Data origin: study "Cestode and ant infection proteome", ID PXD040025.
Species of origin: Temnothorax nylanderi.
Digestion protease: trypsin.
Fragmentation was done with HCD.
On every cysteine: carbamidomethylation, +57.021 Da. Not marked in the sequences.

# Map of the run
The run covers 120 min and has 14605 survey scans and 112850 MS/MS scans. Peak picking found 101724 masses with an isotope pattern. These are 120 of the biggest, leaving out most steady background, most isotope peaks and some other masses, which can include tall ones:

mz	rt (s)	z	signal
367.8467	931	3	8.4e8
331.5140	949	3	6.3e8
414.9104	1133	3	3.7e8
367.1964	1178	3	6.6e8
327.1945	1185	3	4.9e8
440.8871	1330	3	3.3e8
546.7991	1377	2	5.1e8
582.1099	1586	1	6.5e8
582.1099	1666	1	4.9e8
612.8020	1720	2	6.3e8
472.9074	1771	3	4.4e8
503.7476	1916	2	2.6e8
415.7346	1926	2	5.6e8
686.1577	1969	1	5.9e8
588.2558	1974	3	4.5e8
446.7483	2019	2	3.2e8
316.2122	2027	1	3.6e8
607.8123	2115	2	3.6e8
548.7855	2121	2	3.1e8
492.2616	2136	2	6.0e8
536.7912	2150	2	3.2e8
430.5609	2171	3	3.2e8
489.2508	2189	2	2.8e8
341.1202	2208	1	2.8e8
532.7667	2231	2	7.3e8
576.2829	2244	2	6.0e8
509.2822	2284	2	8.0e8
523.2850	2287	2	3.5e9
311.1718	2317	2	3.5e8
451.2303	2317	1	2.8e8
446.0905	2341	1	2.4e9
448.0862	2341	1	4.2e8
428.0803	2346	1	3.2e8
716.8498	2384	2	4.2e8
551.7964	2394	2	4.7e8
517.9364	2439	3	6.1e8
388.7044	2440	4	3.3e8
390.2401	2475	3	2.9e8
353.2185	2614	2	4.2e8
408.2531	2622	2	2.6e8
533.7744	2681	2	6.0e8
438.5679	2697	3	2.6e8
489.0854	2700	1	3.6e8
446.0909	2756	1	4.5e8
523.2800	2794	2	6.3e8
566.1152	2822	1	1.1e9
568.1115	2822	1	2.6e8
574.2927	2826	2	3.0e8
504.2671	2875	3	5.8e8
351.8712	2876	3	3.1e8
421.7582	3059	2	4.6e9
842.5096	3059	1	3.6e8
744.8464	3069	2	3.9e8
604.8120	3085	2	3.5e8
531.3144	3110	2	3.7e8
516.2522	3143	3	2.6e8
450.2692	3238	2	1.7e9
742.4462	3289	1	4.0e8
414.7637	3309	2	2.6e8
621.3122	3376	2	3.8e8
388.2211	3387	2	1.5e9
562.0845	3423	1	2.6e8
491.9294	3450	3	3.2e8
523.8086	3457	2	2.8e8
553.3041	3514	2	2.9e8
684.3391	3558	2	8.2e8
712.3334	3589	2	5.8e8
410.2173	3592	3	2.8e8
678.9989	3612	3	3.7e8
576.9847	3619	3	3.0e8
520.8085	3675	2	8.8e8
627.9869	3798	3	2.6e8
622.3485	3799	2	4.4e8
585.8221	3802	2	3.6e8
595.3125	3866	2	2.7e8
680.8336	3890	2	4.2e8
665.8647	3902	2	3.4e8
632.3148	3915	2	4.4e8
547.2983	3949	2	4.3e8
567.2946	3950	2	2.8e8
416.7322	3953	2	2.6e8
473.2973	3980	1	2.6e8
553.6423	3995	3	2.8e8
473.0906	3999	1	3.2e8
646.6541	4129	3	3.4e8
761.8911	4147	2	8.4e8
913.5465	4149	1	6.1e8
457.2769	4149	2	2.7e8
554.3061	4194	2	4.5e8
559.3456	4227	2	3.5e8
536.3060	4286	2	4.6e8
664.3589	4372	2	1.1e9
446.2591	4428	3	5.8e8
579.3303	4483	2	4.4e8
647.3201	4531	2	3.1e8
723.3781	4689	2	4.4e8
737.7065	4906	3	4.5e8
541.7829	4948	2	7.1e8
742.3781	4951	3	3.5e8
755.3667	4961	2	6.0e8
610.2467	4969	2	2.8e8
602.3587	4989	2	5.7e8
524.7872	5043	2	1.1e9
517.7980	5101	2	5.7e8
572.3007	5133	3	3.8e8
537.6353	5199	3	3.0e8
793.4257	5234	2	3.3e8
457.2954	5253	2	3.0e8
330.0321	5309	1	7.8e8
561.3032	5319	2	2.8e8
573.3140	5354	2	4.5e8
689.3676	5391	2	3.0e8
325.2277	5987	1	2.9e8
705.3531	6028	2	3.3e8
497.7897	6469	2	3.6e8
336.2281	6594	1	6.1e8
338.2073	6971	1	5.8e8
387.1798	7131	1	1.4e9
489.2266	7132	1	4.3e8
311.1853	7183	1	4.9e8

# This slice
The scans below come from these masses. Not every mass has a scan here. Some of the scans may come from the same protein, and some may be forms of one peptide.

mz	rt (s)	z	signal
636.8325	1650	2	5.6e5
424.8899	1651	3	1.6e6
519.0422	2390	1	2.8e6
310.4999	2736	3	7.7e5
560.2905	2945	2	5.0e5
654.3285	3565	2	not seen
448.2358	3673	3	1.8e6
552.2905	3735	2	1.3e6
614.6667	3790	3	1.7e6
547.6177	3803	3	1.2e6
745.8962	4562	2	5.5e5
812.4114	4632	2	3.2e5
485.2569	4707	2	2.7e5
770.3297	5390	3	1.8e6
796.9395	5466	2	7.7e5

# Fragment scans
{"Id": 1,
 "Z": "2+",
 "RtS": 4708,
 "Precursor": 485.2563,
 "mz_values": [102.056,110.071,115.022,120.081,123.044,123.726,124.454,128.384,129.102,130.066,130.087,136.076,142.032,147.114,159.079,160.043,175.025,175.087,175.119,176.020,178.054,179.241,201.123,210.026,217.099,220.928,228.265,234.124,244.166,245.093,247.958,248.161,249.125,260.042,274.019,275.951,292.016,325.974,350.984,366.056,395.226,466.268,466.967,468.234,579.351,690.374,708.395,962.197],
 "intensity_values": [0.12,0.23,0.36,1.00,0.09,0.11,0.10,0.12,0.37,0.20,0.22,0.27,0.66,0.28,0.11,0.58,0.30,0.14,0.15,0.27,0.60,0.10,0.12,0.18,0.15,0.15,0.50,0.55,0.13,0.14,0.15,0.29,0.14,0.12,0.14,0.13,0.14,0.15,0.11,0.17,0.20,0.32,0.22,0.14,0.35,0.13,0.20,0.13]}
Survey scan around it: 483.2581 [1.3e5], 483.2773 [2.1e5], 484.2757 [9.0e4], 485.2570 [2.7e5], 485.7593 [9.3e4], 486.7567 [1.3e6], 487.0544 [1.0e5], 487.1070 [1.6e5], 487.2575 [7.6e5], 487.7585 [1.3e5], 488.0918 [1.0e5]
Marked peaks: 147.114: y1 | 248.161: y2 | 395.226: y3 | 466.268: y4 | 579.351: y5 | 708.395: y6 | 129.102: y1-H2O | 130.087: y1-NH3 | 245.093: b2-NH3 | 234.124: a2 | 102.056: imm E | 120.081: imm F
Proposed peptide: NFELAFTK
Match confidence: 98%
Protein: Smoothelin-like protein 2 (LOC112463555, A0A6J1QTE3, Temnothorax curvispinosus)

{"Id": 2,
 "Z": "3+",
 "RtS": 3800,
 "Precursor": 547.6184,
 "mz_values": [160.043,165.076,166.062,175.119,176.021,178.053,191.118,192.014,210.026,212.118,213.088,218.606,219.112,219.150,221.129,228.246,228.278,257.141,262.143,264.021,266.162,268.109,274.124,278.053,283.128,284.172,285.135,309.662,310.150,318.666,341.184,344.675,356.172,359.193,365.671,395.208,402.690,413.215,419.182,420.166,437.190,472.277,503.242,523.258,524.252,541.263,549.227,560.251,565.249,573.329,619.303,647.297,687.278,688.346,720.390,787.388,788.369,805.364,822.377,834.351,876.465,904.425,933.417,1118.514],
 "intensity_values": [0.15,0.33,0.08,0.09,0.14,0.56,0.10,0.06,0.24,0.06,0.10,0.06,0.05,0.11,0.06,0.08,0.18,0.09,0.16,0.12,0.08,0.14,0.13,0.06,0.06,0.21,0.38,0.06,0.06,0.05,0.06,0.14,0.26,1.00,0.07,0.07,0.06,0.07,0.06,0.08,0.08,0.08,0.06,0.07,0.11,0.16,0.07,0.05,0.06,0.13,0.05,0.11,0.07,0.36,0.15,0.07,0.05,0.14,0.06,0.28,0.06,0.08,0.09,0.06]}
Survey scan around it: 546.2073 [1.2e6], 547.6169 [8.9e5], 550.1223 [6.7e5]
Marked peaks: 262.143: y2 | 359.193: y3 | 472.277: y4 | 573.329: y5 | 720.390: y6 | 437.190: b4 | 565.249: b5 | 283.128: b5^2 | 822.377: b8 | 341.184: y3-H2O | 419.182: b4-H2O | 420.166: b4-NH3 | 274.124: b5-H2O^2 | 647.297: b6-NH3 | 805.364: b8-NH3 | 402.690: b8-H2O^2 | 904.425: b9-NH3
Proposed peptide: QNGHQVTGVFTIPDK
Match confidence: 99%
Protein: Eukaryotic translation initiation factor 3 subunit K (DBV15_03861, A0A4S2JMY9, Temnothorax longispinosus)

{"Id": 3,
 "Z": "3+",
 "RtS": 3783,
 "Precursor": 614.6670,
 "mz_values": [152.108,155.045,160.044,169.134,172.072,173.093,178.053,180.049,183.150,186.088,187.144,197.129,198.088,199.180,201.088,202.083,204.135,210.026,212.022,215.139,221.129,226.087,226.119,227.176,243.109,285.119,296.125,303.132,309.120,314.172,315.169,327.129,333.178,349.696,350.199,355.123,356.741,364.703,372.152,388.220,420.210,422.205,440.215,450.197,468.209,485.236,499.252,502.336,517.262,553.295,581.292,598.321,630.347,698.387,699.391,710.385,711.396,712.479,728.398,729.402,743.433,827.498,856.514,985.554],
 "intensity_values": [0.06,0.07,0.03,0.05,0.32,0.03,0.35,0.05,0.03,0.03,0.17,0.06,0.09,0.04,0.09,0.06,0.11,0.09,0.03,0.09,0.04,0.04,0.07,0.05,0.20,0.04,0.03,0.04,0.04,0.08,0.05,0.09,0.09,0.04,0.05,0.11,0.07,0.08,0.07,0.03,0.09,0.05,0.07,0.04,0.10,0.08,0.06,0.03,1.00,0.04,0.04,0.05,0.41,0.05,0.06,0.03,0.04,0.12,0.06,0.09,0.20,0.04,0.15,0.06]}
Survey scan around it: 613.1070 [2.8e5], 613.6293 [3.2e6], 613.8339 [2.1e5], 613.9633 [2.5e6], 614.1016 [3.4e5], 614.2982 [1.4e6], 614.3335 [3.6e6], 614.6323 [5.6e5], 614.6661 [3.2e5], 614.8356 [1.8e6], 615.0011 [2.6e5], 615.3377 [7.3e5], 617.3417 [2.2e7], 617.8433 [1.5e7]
Marked peaks: 502.336: y4 | 712.479: y6 | 356.741: y6^2 | 827.498: y7 | 710.385: y13^2 | 197.129: b2 | 169.134: a2
Proposed peptide: VPQPAEGATYDPLLNKK via the M+1 peak
Match confidence: 60%
Protein: Eukaryotic translation initiation factor 3 subunit K (DBV15_03861, A0A4S2JMY9, Temnothorax longispinosus), if the peptide is right

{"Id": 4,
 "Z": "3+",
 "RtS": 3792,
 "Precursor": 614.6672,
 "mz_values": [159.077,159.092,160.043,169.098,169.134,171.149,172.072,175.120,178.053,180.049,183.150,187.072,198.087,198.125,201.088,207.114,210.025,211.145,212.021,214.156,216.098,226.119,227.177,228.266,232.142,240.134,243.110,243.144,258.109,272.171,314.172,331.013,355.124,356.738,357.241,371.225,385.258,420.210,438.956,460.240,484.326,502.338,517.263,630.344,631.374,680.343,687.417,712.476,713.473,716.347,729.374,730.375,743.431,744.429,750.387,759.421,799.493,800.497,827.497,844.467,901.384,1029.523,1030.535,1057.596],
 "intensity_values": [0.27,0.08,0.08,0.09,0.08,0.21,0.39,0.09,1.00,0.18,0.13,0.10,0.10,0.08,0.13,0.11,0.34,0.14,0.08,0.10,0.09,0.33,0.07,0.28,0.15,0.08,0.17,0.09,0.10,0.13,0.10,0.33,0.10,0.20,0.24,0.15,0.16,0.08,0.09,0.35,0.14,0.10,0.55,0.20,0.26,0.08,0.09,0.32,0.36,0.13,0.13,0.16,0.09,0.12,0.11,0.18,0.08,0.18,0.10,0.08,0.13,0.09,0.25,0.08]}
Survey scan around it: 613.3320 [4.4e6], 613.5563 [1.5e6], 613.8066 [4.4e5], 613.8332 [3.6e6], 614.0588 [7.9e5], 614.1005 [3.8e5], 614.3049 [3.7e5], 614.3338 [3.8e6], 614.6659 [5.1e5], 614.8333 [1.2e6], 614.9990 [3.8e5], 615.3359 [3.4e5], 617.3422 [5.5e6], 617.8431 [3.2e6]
Marked peaks: 502.338: y4 | 712.476: y6 | 356.738: y6^2 | 827.497: y7 | 750.387: b8 | 484.326: y4-H2O | 169.134: a2 | 357.241: y6^2 13C | 713.473: y6 13C
Proposed peptide: VPQPAEGATYDPLLNKK via the M+1 peak
Match confidence: 50%
Protein: Eukaryotic translation initiation factor 3 subunit K (DBV15_03861, A0A4S2JMY9, Temnothorax longispinosus), if the peptide is right

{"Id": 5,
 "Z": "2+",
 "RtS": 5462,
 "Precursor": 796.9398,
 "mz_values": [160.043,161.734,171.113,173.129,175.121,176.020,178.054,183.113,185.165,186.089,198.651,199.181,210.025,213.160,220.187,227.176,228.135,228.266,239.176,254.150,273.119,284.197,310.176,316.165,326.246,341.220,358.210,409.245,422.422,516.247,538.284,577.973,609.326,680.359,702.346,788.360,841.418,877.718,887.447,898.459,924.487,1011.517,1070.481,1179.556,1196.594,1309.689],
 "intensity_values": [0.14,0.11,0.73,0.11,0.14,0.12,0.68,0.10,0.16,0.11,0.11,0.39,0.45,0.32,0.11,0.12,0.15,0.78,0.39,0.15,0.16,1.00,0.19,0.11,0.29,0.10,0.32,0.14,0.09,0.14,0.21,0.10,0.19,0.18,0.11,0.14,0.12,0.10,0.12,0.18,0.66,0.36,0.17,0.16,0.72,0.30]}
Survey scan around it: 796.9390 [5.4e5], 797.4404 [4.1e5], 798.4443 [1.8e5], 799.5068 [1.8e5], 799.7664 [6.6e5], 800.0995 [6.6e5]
Marked peaks: 310.176: y2 | 409.245: y3 | 538.284: y4 | 609.326: y5 | 680.359: y6 | 924.487: y8 | 1011.517: y9 | 1196.594: y11 | 1309.689: y12 | 171.113: b2 | 284.197: b3 | 1179.556: y11-NH3 | 186.089: int. GQ | 199.181: int. II-CO | 227.176: int. II | 273.119: int. GQS | 316.165: int. PFA | 516.247: int. PFAAE
Proposed peptide: VAIIGQSPFAAEVYK
Match confidence: 99%
Protein: Eukaryotic translation initiation factor 3 subunit K (DBV15_03861, A0A4S2JMY9, Temnothorax longispinosus)

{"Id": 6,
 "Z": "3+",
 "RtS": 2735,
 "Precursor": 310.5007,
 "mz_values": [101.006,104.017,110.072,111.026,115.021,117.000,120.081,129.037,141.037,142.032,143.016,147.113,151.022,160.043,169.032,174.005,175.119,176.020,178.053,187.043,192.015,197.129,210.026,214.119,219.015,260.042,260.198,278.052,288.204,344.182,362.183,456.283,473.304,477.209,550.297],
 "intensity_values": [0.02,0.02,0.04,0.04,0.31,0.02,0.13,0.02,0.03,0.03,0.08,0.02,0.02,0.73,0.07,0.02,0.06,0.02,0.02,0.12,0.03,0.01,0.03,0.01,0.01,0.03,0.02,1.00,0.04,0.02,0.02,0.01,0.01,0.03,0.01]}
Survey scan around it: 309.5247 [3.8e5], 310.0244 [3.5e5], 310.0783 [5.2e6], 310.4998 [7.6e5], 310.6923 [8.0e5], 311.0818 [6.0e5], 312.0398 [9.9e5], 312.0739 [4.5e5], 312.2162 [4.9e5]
Marked peaks: 175.119: y1 | 288.204: y2 | 550.297: y4 | 344.182: y5^2 | 362.183: b3-H2O | 477.209: b4-H2O | 110.072: imm H | 120.081: imm F
Proposed peptide: EIHDFIR
Match confidence: 90%
Protein: Eukaryotic translation initiation factor 3 subunit K (DBV15_03861, A0A4S2JMY9, Temnothorax longispinosus)

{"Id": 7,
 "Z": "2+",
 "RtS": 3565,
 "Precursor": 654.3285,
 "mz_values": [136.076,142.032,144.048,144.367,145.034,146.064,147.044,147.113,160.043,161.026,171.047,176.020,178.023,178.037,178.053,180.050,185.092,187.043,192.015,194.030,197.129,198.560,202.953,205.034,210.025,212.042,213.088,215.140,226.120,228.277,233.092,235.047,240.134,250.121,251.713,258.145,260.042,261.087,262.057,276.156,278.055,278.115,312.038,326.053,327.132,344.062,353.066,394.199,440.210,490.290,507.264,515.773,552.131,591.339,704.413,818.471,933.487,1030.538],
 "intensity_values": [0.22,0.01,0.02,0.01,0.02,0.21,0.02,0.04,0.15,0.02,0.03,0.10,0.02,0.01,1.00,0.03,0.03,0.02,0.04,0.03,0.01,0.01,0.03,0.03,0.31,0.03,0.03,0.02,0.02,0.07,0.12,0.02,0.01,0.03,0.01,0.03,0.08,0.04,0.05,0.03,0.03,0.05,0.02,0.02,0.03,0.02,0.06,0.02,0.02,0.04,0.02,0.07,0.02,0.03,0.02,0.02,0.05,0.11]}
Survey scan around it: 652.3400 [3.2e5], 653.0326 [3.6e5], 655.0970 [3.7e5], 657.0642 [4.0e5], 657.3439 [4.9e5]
Marked peaks: 147.113: y1 | 276.156: y2 | 490.290: y4 | 591.339: y5 | 704.413: y6 | 818.471: y7 | 933.487: y8 | 1030.538: y9 | 515.773: y9^2 | 278.115: b2 | 258.145: y2-H2O | 507.264: y9-NH3^2 | 261.087: b2-NH3 | 250.121: a2 | 327.132: int. NPD | 136.076: imm Y
Proposed peptide: YNPDNLTTLEK
Match confidence: 99%
Protein: Eukaryotic translation initiation factor 3 subunit K (DBV15_03861, A0A4S2JMY9, Temnothorax longispinosus)

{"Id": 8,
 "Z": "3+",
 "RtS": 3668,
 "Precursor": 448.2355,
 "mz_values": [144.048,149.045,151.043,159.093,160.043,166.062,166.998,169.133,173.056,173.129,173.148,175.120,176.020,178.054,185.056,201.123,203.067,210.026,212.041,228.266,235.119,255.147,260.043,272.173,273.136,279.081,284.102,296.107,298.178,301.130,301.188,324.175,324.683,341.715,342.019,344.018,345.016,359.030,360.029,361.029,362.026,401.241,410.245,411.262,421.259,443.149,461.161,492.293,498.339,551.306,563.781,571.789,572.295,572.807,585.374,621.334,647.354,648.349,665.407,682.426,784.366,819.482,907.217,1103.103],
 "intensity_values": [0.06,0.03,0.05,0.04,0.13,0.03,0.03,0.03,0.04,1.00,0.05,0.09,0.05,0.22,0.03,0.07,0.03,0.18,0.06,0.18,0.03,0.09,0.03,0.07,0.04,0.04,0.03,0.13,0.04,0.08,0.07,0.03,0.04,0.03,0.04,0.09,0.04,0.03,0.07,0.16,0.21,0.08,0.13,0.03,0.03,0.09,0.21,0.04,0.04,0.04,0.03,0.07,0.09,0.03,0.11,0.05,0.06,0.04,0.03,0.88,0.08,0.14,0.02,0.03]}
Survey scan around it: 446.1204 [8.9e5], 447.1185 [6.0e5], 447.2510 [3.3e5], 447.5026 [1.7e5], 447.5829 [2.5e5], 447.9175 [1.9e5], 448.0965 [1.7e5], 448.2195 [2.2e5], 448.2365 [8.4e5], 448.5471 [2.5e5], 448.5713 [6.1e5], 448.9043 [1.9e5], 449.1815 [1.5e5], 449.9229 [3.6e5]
Marked peaks: 175.120: y1 | 272.173: y2 | 498.339: y4 | 585.374: y5 | 682.426: y6 | 341.715: y6^2 | 819.482: y7 | 410.245: y7^2 | 571.789: y9^2 | 201.123: b2 | 255.147: y2-NH3 | 665.407: y6-NH3 | 401.241: y7-H2O^2 | 173.129: a2 | 235.119: int. HP | 273.136: int. YH-CO | 298.178: int. PSI | 301.130: int. YH | 411.262: int. PSIL | 461.161: int. CYH | 572.295: y9^2 13C
Proposed peptide: SICYHPSILPR
Match confidence: 99%
Protein: Eukaryotic translation initiation factor 3 subunit K (DBV15_03861, A0A4S2JMY9, Temnothorax longispinosus)

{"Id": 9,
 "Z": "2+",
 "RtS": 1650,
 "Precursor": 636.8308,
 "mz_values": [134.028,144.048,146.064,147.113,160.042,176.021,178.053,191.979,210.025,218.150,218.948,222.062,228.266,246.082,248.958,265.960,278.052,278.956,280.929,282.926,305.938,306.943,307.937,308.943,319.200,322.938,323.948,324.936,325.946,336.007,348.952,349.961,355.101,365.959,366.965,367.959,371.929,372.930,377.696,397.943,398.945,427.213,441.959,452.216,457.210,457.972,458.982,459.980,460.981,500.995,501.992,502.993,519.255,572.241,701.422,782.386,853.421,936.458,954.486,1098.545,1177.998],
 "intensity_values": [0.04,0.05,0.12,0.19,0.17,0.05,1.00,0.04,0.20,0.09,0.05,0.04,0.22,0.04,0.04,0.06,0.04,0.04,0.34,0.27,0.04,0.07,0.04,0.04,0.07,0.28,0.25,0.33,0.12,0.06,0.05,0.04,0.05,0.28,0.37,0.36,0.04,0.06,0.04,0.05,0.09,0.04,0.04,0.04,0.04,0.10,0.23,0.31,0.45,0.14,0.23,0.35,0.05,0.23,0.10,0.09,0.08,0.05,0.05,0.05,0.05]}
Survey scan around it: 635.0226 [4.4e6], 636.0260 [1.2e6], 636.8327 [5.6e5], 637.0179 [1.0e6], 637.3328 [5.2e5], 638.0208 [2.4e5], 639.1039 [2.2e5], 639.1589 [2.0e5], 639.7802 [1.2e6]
Marked peaks: 147.113: y1 | 218.150: y2 | 319.200: y3 | 701.422: y7 | 457.210: b4 | 572.241: b5 | 782.386: b7 | 853.421: b8 | 427.213: b8^2 | 936.458: b9-H2O | 519.255: b10-H2O^2
Proposed peptide: GNREDPLATTAK
Match confidence: 90%
Protein: Eukaryotic translation initiation factor 3 subunit K (DBV15_03861, A0A4S2JMY9, Temnothorax longispinosus)

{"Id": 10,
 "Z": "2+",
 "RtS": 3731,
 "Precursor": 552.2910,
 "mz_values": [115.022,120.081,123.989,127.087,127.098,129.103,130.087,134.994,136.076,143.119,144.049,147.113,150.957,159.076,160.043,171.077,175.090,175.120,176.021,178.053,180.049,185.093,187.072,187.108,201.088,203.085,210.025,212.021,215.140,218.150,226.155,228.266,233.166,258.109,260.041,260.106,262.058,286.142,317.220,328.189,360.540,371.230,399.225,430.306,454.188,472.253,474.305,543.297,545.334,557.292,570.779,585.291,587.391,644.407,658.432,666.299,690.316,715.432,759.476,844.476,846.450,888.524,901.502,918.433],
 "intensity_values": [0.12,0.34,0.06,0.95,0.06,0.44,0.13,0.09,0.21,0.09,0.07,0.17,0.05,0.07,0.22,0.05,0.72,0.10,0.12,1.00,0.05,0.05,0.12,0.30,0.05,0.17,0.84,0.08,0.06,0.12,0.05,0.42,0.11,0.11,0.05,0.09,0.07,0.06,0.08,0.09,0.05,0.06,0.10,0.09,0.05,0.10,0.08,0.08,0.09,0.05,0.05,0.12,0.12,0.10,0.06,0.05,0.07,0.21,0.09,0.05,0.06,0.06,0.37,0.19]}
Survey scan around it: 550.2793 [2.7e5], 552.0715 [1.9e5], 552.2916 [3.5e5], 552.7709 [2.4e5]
Marked peaks: 147.113: y1 | 218.150: y2 | 317.220: y3 | 430.306: y4 | 545.334: y5 | 644.407: y6 | 715.432: y7 | 844.476: y8 | 901.502: y9 | 203.085: b2 | 260.106: b3 | 129.103: y1-H2O | 130.087: y1-NH3 | 175.090: a2 | 543.297: prec-H2O^2 | 258.109: int. GEA | 286.142: int. AVD | 328.189: int. VDL | 399.225: int. AVDL
Proposed peptide: AMGEAVDLVAK
Match confidence: 99%
Protein: Eukaryotic translation initiation factor 3 subunit K (DBV15_03861, A0A4S2JMY9, Temnothorax longispinosus)

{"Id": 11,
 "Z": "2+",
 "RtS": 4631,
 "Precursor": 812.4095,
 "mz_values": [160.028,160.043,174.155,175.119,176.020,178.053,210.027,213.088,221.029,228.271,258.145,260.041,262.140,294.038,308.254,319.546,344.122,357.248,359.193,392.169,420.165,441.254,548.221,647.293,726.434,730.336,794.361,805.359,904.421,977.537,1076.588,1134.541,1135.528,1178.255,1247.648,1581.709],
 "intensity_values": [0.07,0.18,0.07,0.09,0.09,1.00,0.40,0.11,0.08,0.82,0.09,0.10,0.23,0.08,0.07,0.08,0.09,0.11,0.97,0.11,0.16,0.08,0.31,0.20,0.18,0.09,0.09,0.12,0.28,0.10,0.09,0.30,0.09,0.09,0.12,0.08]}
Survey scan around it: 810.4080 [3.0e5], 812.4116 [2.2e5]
Against scan 2, the neutral mass is about 17.03 Da lighter. Shared peaks include that scan's y2 and y3. Moved by the same mass: scan 2's b4 to 420.165, b5 to 548.221, b8 to 805.359.
Marked peaks: 262.140: y2 | 359.193: y3 | 977.537: y9 | 1076.588: y10 | 420.165: b4 | 548.221: b5 | 647.293: b6 | 805.359: b8 | 904.421: b9 | 730.336: b7-H2O | 1134.541: b11-H2O | 1135.528: b11-NH3 | 392.169: a4 | 213.088: int. PD | 258.145: int. VTG
Proposed peptide: [-17.0265]-QNGHQVTGVFTIPDK
Match confidence: 99%
Protein: Eukaryotic translation initiation factor 3 subunit K (DBV15_03861, A0A4S2JMY9, Temnothorax longispinosus)

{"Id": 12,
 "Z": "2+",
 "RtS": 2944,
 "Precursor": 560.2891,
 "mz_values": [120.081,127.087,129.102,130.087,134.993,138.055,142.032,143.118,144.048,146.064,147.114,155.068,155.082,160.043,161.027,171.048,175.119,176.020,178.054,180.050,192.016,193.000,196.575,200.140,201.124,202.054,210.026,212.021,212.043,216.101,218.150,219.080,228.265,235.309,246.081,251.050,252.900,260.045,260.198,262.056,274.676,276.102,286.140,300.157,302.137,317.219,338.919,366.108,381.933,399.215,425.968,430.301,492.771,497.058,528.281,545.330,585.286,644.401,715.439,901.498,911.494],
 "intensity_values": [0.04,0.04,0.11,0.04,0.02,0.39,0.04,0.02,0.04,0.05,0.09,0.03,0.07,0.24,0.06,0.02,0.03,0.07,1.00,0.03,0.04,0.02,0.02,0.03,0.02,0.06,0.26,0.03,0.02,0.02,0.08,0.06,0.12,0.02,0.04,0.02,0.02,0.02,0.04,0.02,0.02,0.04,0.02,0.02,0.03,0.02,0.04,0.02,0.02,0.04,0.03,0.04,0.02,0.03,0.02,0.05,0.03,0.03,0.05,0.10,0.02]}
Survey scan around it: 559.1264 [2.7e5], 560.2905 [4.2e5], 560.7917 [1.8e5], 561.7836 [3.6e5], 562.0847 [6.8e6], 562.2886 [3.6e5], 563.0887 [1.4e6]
Compared with scan 10, the neutral mass is about 16.00 Da heavier. Shared peaks include that scan's y1, y2, y3, y4, y5, y6, y7 and y9. Shifted by that mass: that scan's b2 to 219.080, b3 to 276.102.
Marked peaks: 147.114: y1 | 218.150: y2 | 317.219: y3 | 430.301: y4 | 545.330: y5 | 644.401: y6 | 715.439: y7 | 901.498: y9 | 219.080: b2 | 276.102: b3 | 129.102: y1-H2O | 130.087: y1-NH3 | 200.140: y2-H2O | 201.124: y2-NH3 | 155.082: b2-CH4SO
Proposed peptide: AM[+15.9949]GEAVDLVAK
Match confidence: 99%
Protein: Eukaryotic translation initiation factor 3 subunit K (DBV15_03861, A0A4S2JMY9, Temnothorax longispinosus)

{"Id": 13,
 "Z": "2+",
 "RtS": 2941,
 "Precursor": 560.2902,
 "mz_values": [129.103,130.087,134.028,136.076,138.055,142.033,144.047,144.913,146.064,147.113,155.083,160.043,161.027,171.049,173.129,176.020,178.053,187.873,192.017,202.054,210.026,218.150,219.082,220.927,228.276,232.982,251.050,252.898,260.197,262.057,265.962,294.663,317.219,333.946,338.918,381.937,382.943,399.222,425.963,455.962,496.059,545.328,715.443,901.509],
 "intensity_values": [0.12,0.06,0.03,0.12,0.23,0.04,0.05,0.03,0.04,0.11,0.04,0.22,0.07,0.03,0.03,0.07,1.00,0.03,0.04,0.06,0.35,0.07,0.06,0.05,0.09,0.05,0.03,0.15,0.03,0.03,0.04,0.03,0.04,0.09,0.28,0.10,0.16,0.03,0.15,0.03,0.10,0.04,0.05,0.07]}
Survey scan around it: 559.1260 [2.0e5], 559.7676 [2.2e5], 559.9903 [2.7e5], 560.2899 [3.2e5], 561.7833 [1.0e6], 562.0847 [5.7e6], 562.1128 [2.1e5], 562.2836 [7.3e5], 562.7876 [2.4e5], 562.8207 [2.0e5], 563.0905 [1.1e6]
Same precursor as scan 12 and at about the same time. Shared peaks include that scan's b2, y1, y2, y3, y5, y7 and y9.
Marked peaks: 147.113: y1 | 218.150: y2 | 317.219: y3 | 545.328: y5 | 715.443: y7 | 901.509: y9 | 219.082: b2 | 129.103: y1-H2O | 130.087: y1-NH3 | 155.083: b2-CH4SO
Proposed peptide: AM[+15.9949]GEAVDLVAK
Match confidence: 90%
Protein: Eukaryotic translation initiation factor 3 subunit K (DBV15_03861, A0A4S2JMY9, Temnothorax longispinosus)

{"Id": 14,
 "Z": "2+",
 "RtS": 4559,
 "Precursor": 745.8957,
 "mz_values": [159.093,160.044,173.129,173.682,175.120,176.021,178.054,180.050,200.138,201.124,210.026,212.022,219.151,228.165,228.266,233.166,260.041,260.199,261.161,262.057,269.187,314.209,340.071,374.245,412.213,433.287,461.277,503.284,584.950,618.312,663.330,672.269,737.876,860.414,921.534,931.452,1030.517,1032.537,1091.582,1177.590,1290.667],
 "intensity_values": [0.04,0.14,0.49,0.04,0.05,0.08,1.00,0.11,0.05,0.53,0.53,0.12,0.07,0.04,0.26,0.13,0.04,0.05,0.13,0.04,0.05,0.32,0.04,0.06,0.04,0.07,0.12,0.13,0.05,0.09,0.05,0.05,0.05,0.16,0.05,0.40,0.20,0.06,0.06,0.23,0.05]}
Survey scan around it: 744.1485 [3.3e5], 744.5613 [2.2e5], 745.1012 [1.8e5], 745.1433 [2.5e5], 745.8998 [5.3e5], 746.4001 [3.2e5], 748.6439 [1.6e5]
Marked peaks: 260.199: y2 | 374.245: y3 | 503.284: y4 | 618.312: y5 | 860.414: y7 | 931.452: y8 | 1030.517: y9 | 1177.590: y10 | 1290.667: y11 | 201.124: b2 | 314.209: b3 | 461.277: b4 | 173.129: a2 | 233.166: int. IF-CO | 261.161: int. IF
Proposed peptide: SIIFVANQDENIK
Match confidence: 99%
Protein: Eukaryotic translation initiation factor 3 subunit K (DBV15_03861, A0A4S2JMY9, Temnothorax longispinosus)

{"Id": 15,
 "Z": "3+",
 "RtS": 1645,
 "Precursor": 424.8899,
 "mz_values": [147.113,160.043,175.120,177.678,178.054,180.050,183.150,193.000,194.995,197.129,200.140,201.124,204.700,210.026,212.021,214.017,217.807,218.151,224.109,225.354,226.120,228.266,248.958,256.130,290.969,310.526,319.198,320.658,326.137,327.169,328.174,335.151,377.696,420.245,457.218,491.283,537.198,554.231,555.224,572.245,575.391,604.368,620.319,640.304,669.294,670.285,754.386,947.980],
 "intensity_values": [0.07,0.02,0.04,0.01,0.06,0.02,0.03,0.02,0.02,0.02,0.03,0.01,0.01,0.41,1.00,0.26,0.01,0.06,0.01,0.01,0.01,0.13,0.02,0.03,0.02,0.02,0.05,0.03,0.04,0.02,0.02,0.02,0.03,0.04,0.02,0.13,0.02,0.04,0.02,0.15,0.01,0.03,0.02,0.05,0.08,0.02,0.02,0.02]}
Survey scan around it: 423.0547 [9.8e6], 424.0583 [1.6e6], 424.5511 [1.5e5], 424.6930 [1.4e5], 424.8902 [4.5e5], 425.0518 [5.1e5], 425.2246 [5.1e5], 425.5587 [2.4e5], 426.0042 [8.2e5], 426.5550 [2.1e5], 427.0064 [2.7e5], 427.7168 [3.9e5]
Same neutral mass as scan 9, in a different charge state and at about the same time. Recurring here: scan 9's b4, b5, y1, y2 and y3.
Marked peaks: 147.113: y1 | 218.151: y2 | 319.198: y3 | 420.245: y4 | 491.283: y5 | 604.368: y6 | 328.174: b3 | 457.218: b4 | 572.245: b5 | 669.294: b6 | 335.151: b6^2 | 200.140: y2-H2O | 201.124: y2-NH3 | 554.231: b5-H2O | 555.224: b5-NH3
Proposed peptide: GNREDPLATTAK
Match confidence: 99%
Protein: Eukaryotic translation initiation factor 3 subunit K (DBV15_03861, A0A4S2JMY9, Temnothorax longispinosus)

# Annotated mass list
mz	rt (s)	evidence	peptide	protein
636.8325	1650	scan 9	GNREDPLATTAK	Eukaryotic translation initiation factor 3 subunit K (A0A4S2JMY9)
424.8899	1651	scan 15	GNREDPLATTAK	Eukaryotic translation initiation factor 3 subunit K (A0A4S2JMY9)
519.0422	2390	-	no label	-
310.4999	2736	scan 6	EIHDFIR	Eukaryotic translation initiation factor 3 subunit K (A0A4S2JMY9)
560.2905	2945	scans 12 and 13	AM[+15.9949]GEAVDLVAK	Eukaryotic translation initiation factor 3 subunit K (A0A4S2JMY9)
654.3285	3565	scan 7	YNPDNLTTLEK	Eukaryotic translation initiation factor 3 subunit K (A0A4S2JMY9)
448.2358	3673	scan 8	SICYHPSILPR	Eukaryotic translation initiation factor 3 subunit K (A0A4S2JMY9)
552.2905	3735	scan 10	AMGEAVDLVAK	Eukaryotic translation initiation factor 3 subunit K (A0A4S2JMY9)
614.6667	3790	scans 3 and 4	VPQPAEGATYDPLLNKK via the M+1 peak (uncertain)	Eukaryotic translation initiation factor 3 subunit K (A0A4S2JMY9), if the peptide is right
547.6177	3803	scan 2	QNGHQVTGVFTIPDK	Eukaryotic translation initiation factor 3 subunit K (A0A4S2JMY9)
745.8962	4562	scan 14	SIIFVANQDENIK	Eukaryotic translation initiation factor 3 subunit K (A0A4S2JMY9)
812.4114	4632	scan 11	[-17.0265]-QNGHQVTGVFTIPDK	Eukaryotic translation initiation factor 3 subunit K (A0A4S2JMY9)
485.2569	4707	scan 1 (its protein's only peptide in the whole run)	NFELAFTK	Smoothelin-like protein 2 (A0A6J1QTE3) (rests on one peptide)
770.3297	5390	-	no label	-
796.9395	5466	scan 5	VAIIGQSPFAAEVYK	Eukaryotic translation initiation factor 3 subunit K (A0A4S2JMY9)

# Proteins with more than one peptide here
- Scans 2, 5, 6, 7, 8, 9, 10, 11, 12, 13, 14 and 15: 8 peptides of Eukaryotic translation initiation factor 3 subunit K (DBV15_03861, A0A4S2JMY9, Temnothorax longispinosus). These scans cover residues 661-671, 825-837, 1644-1658, 1662-1688, 1743-1753, 1816-1826 and 1861-1867 of its 2482 residues. Scans 3 and 4 may belong here too.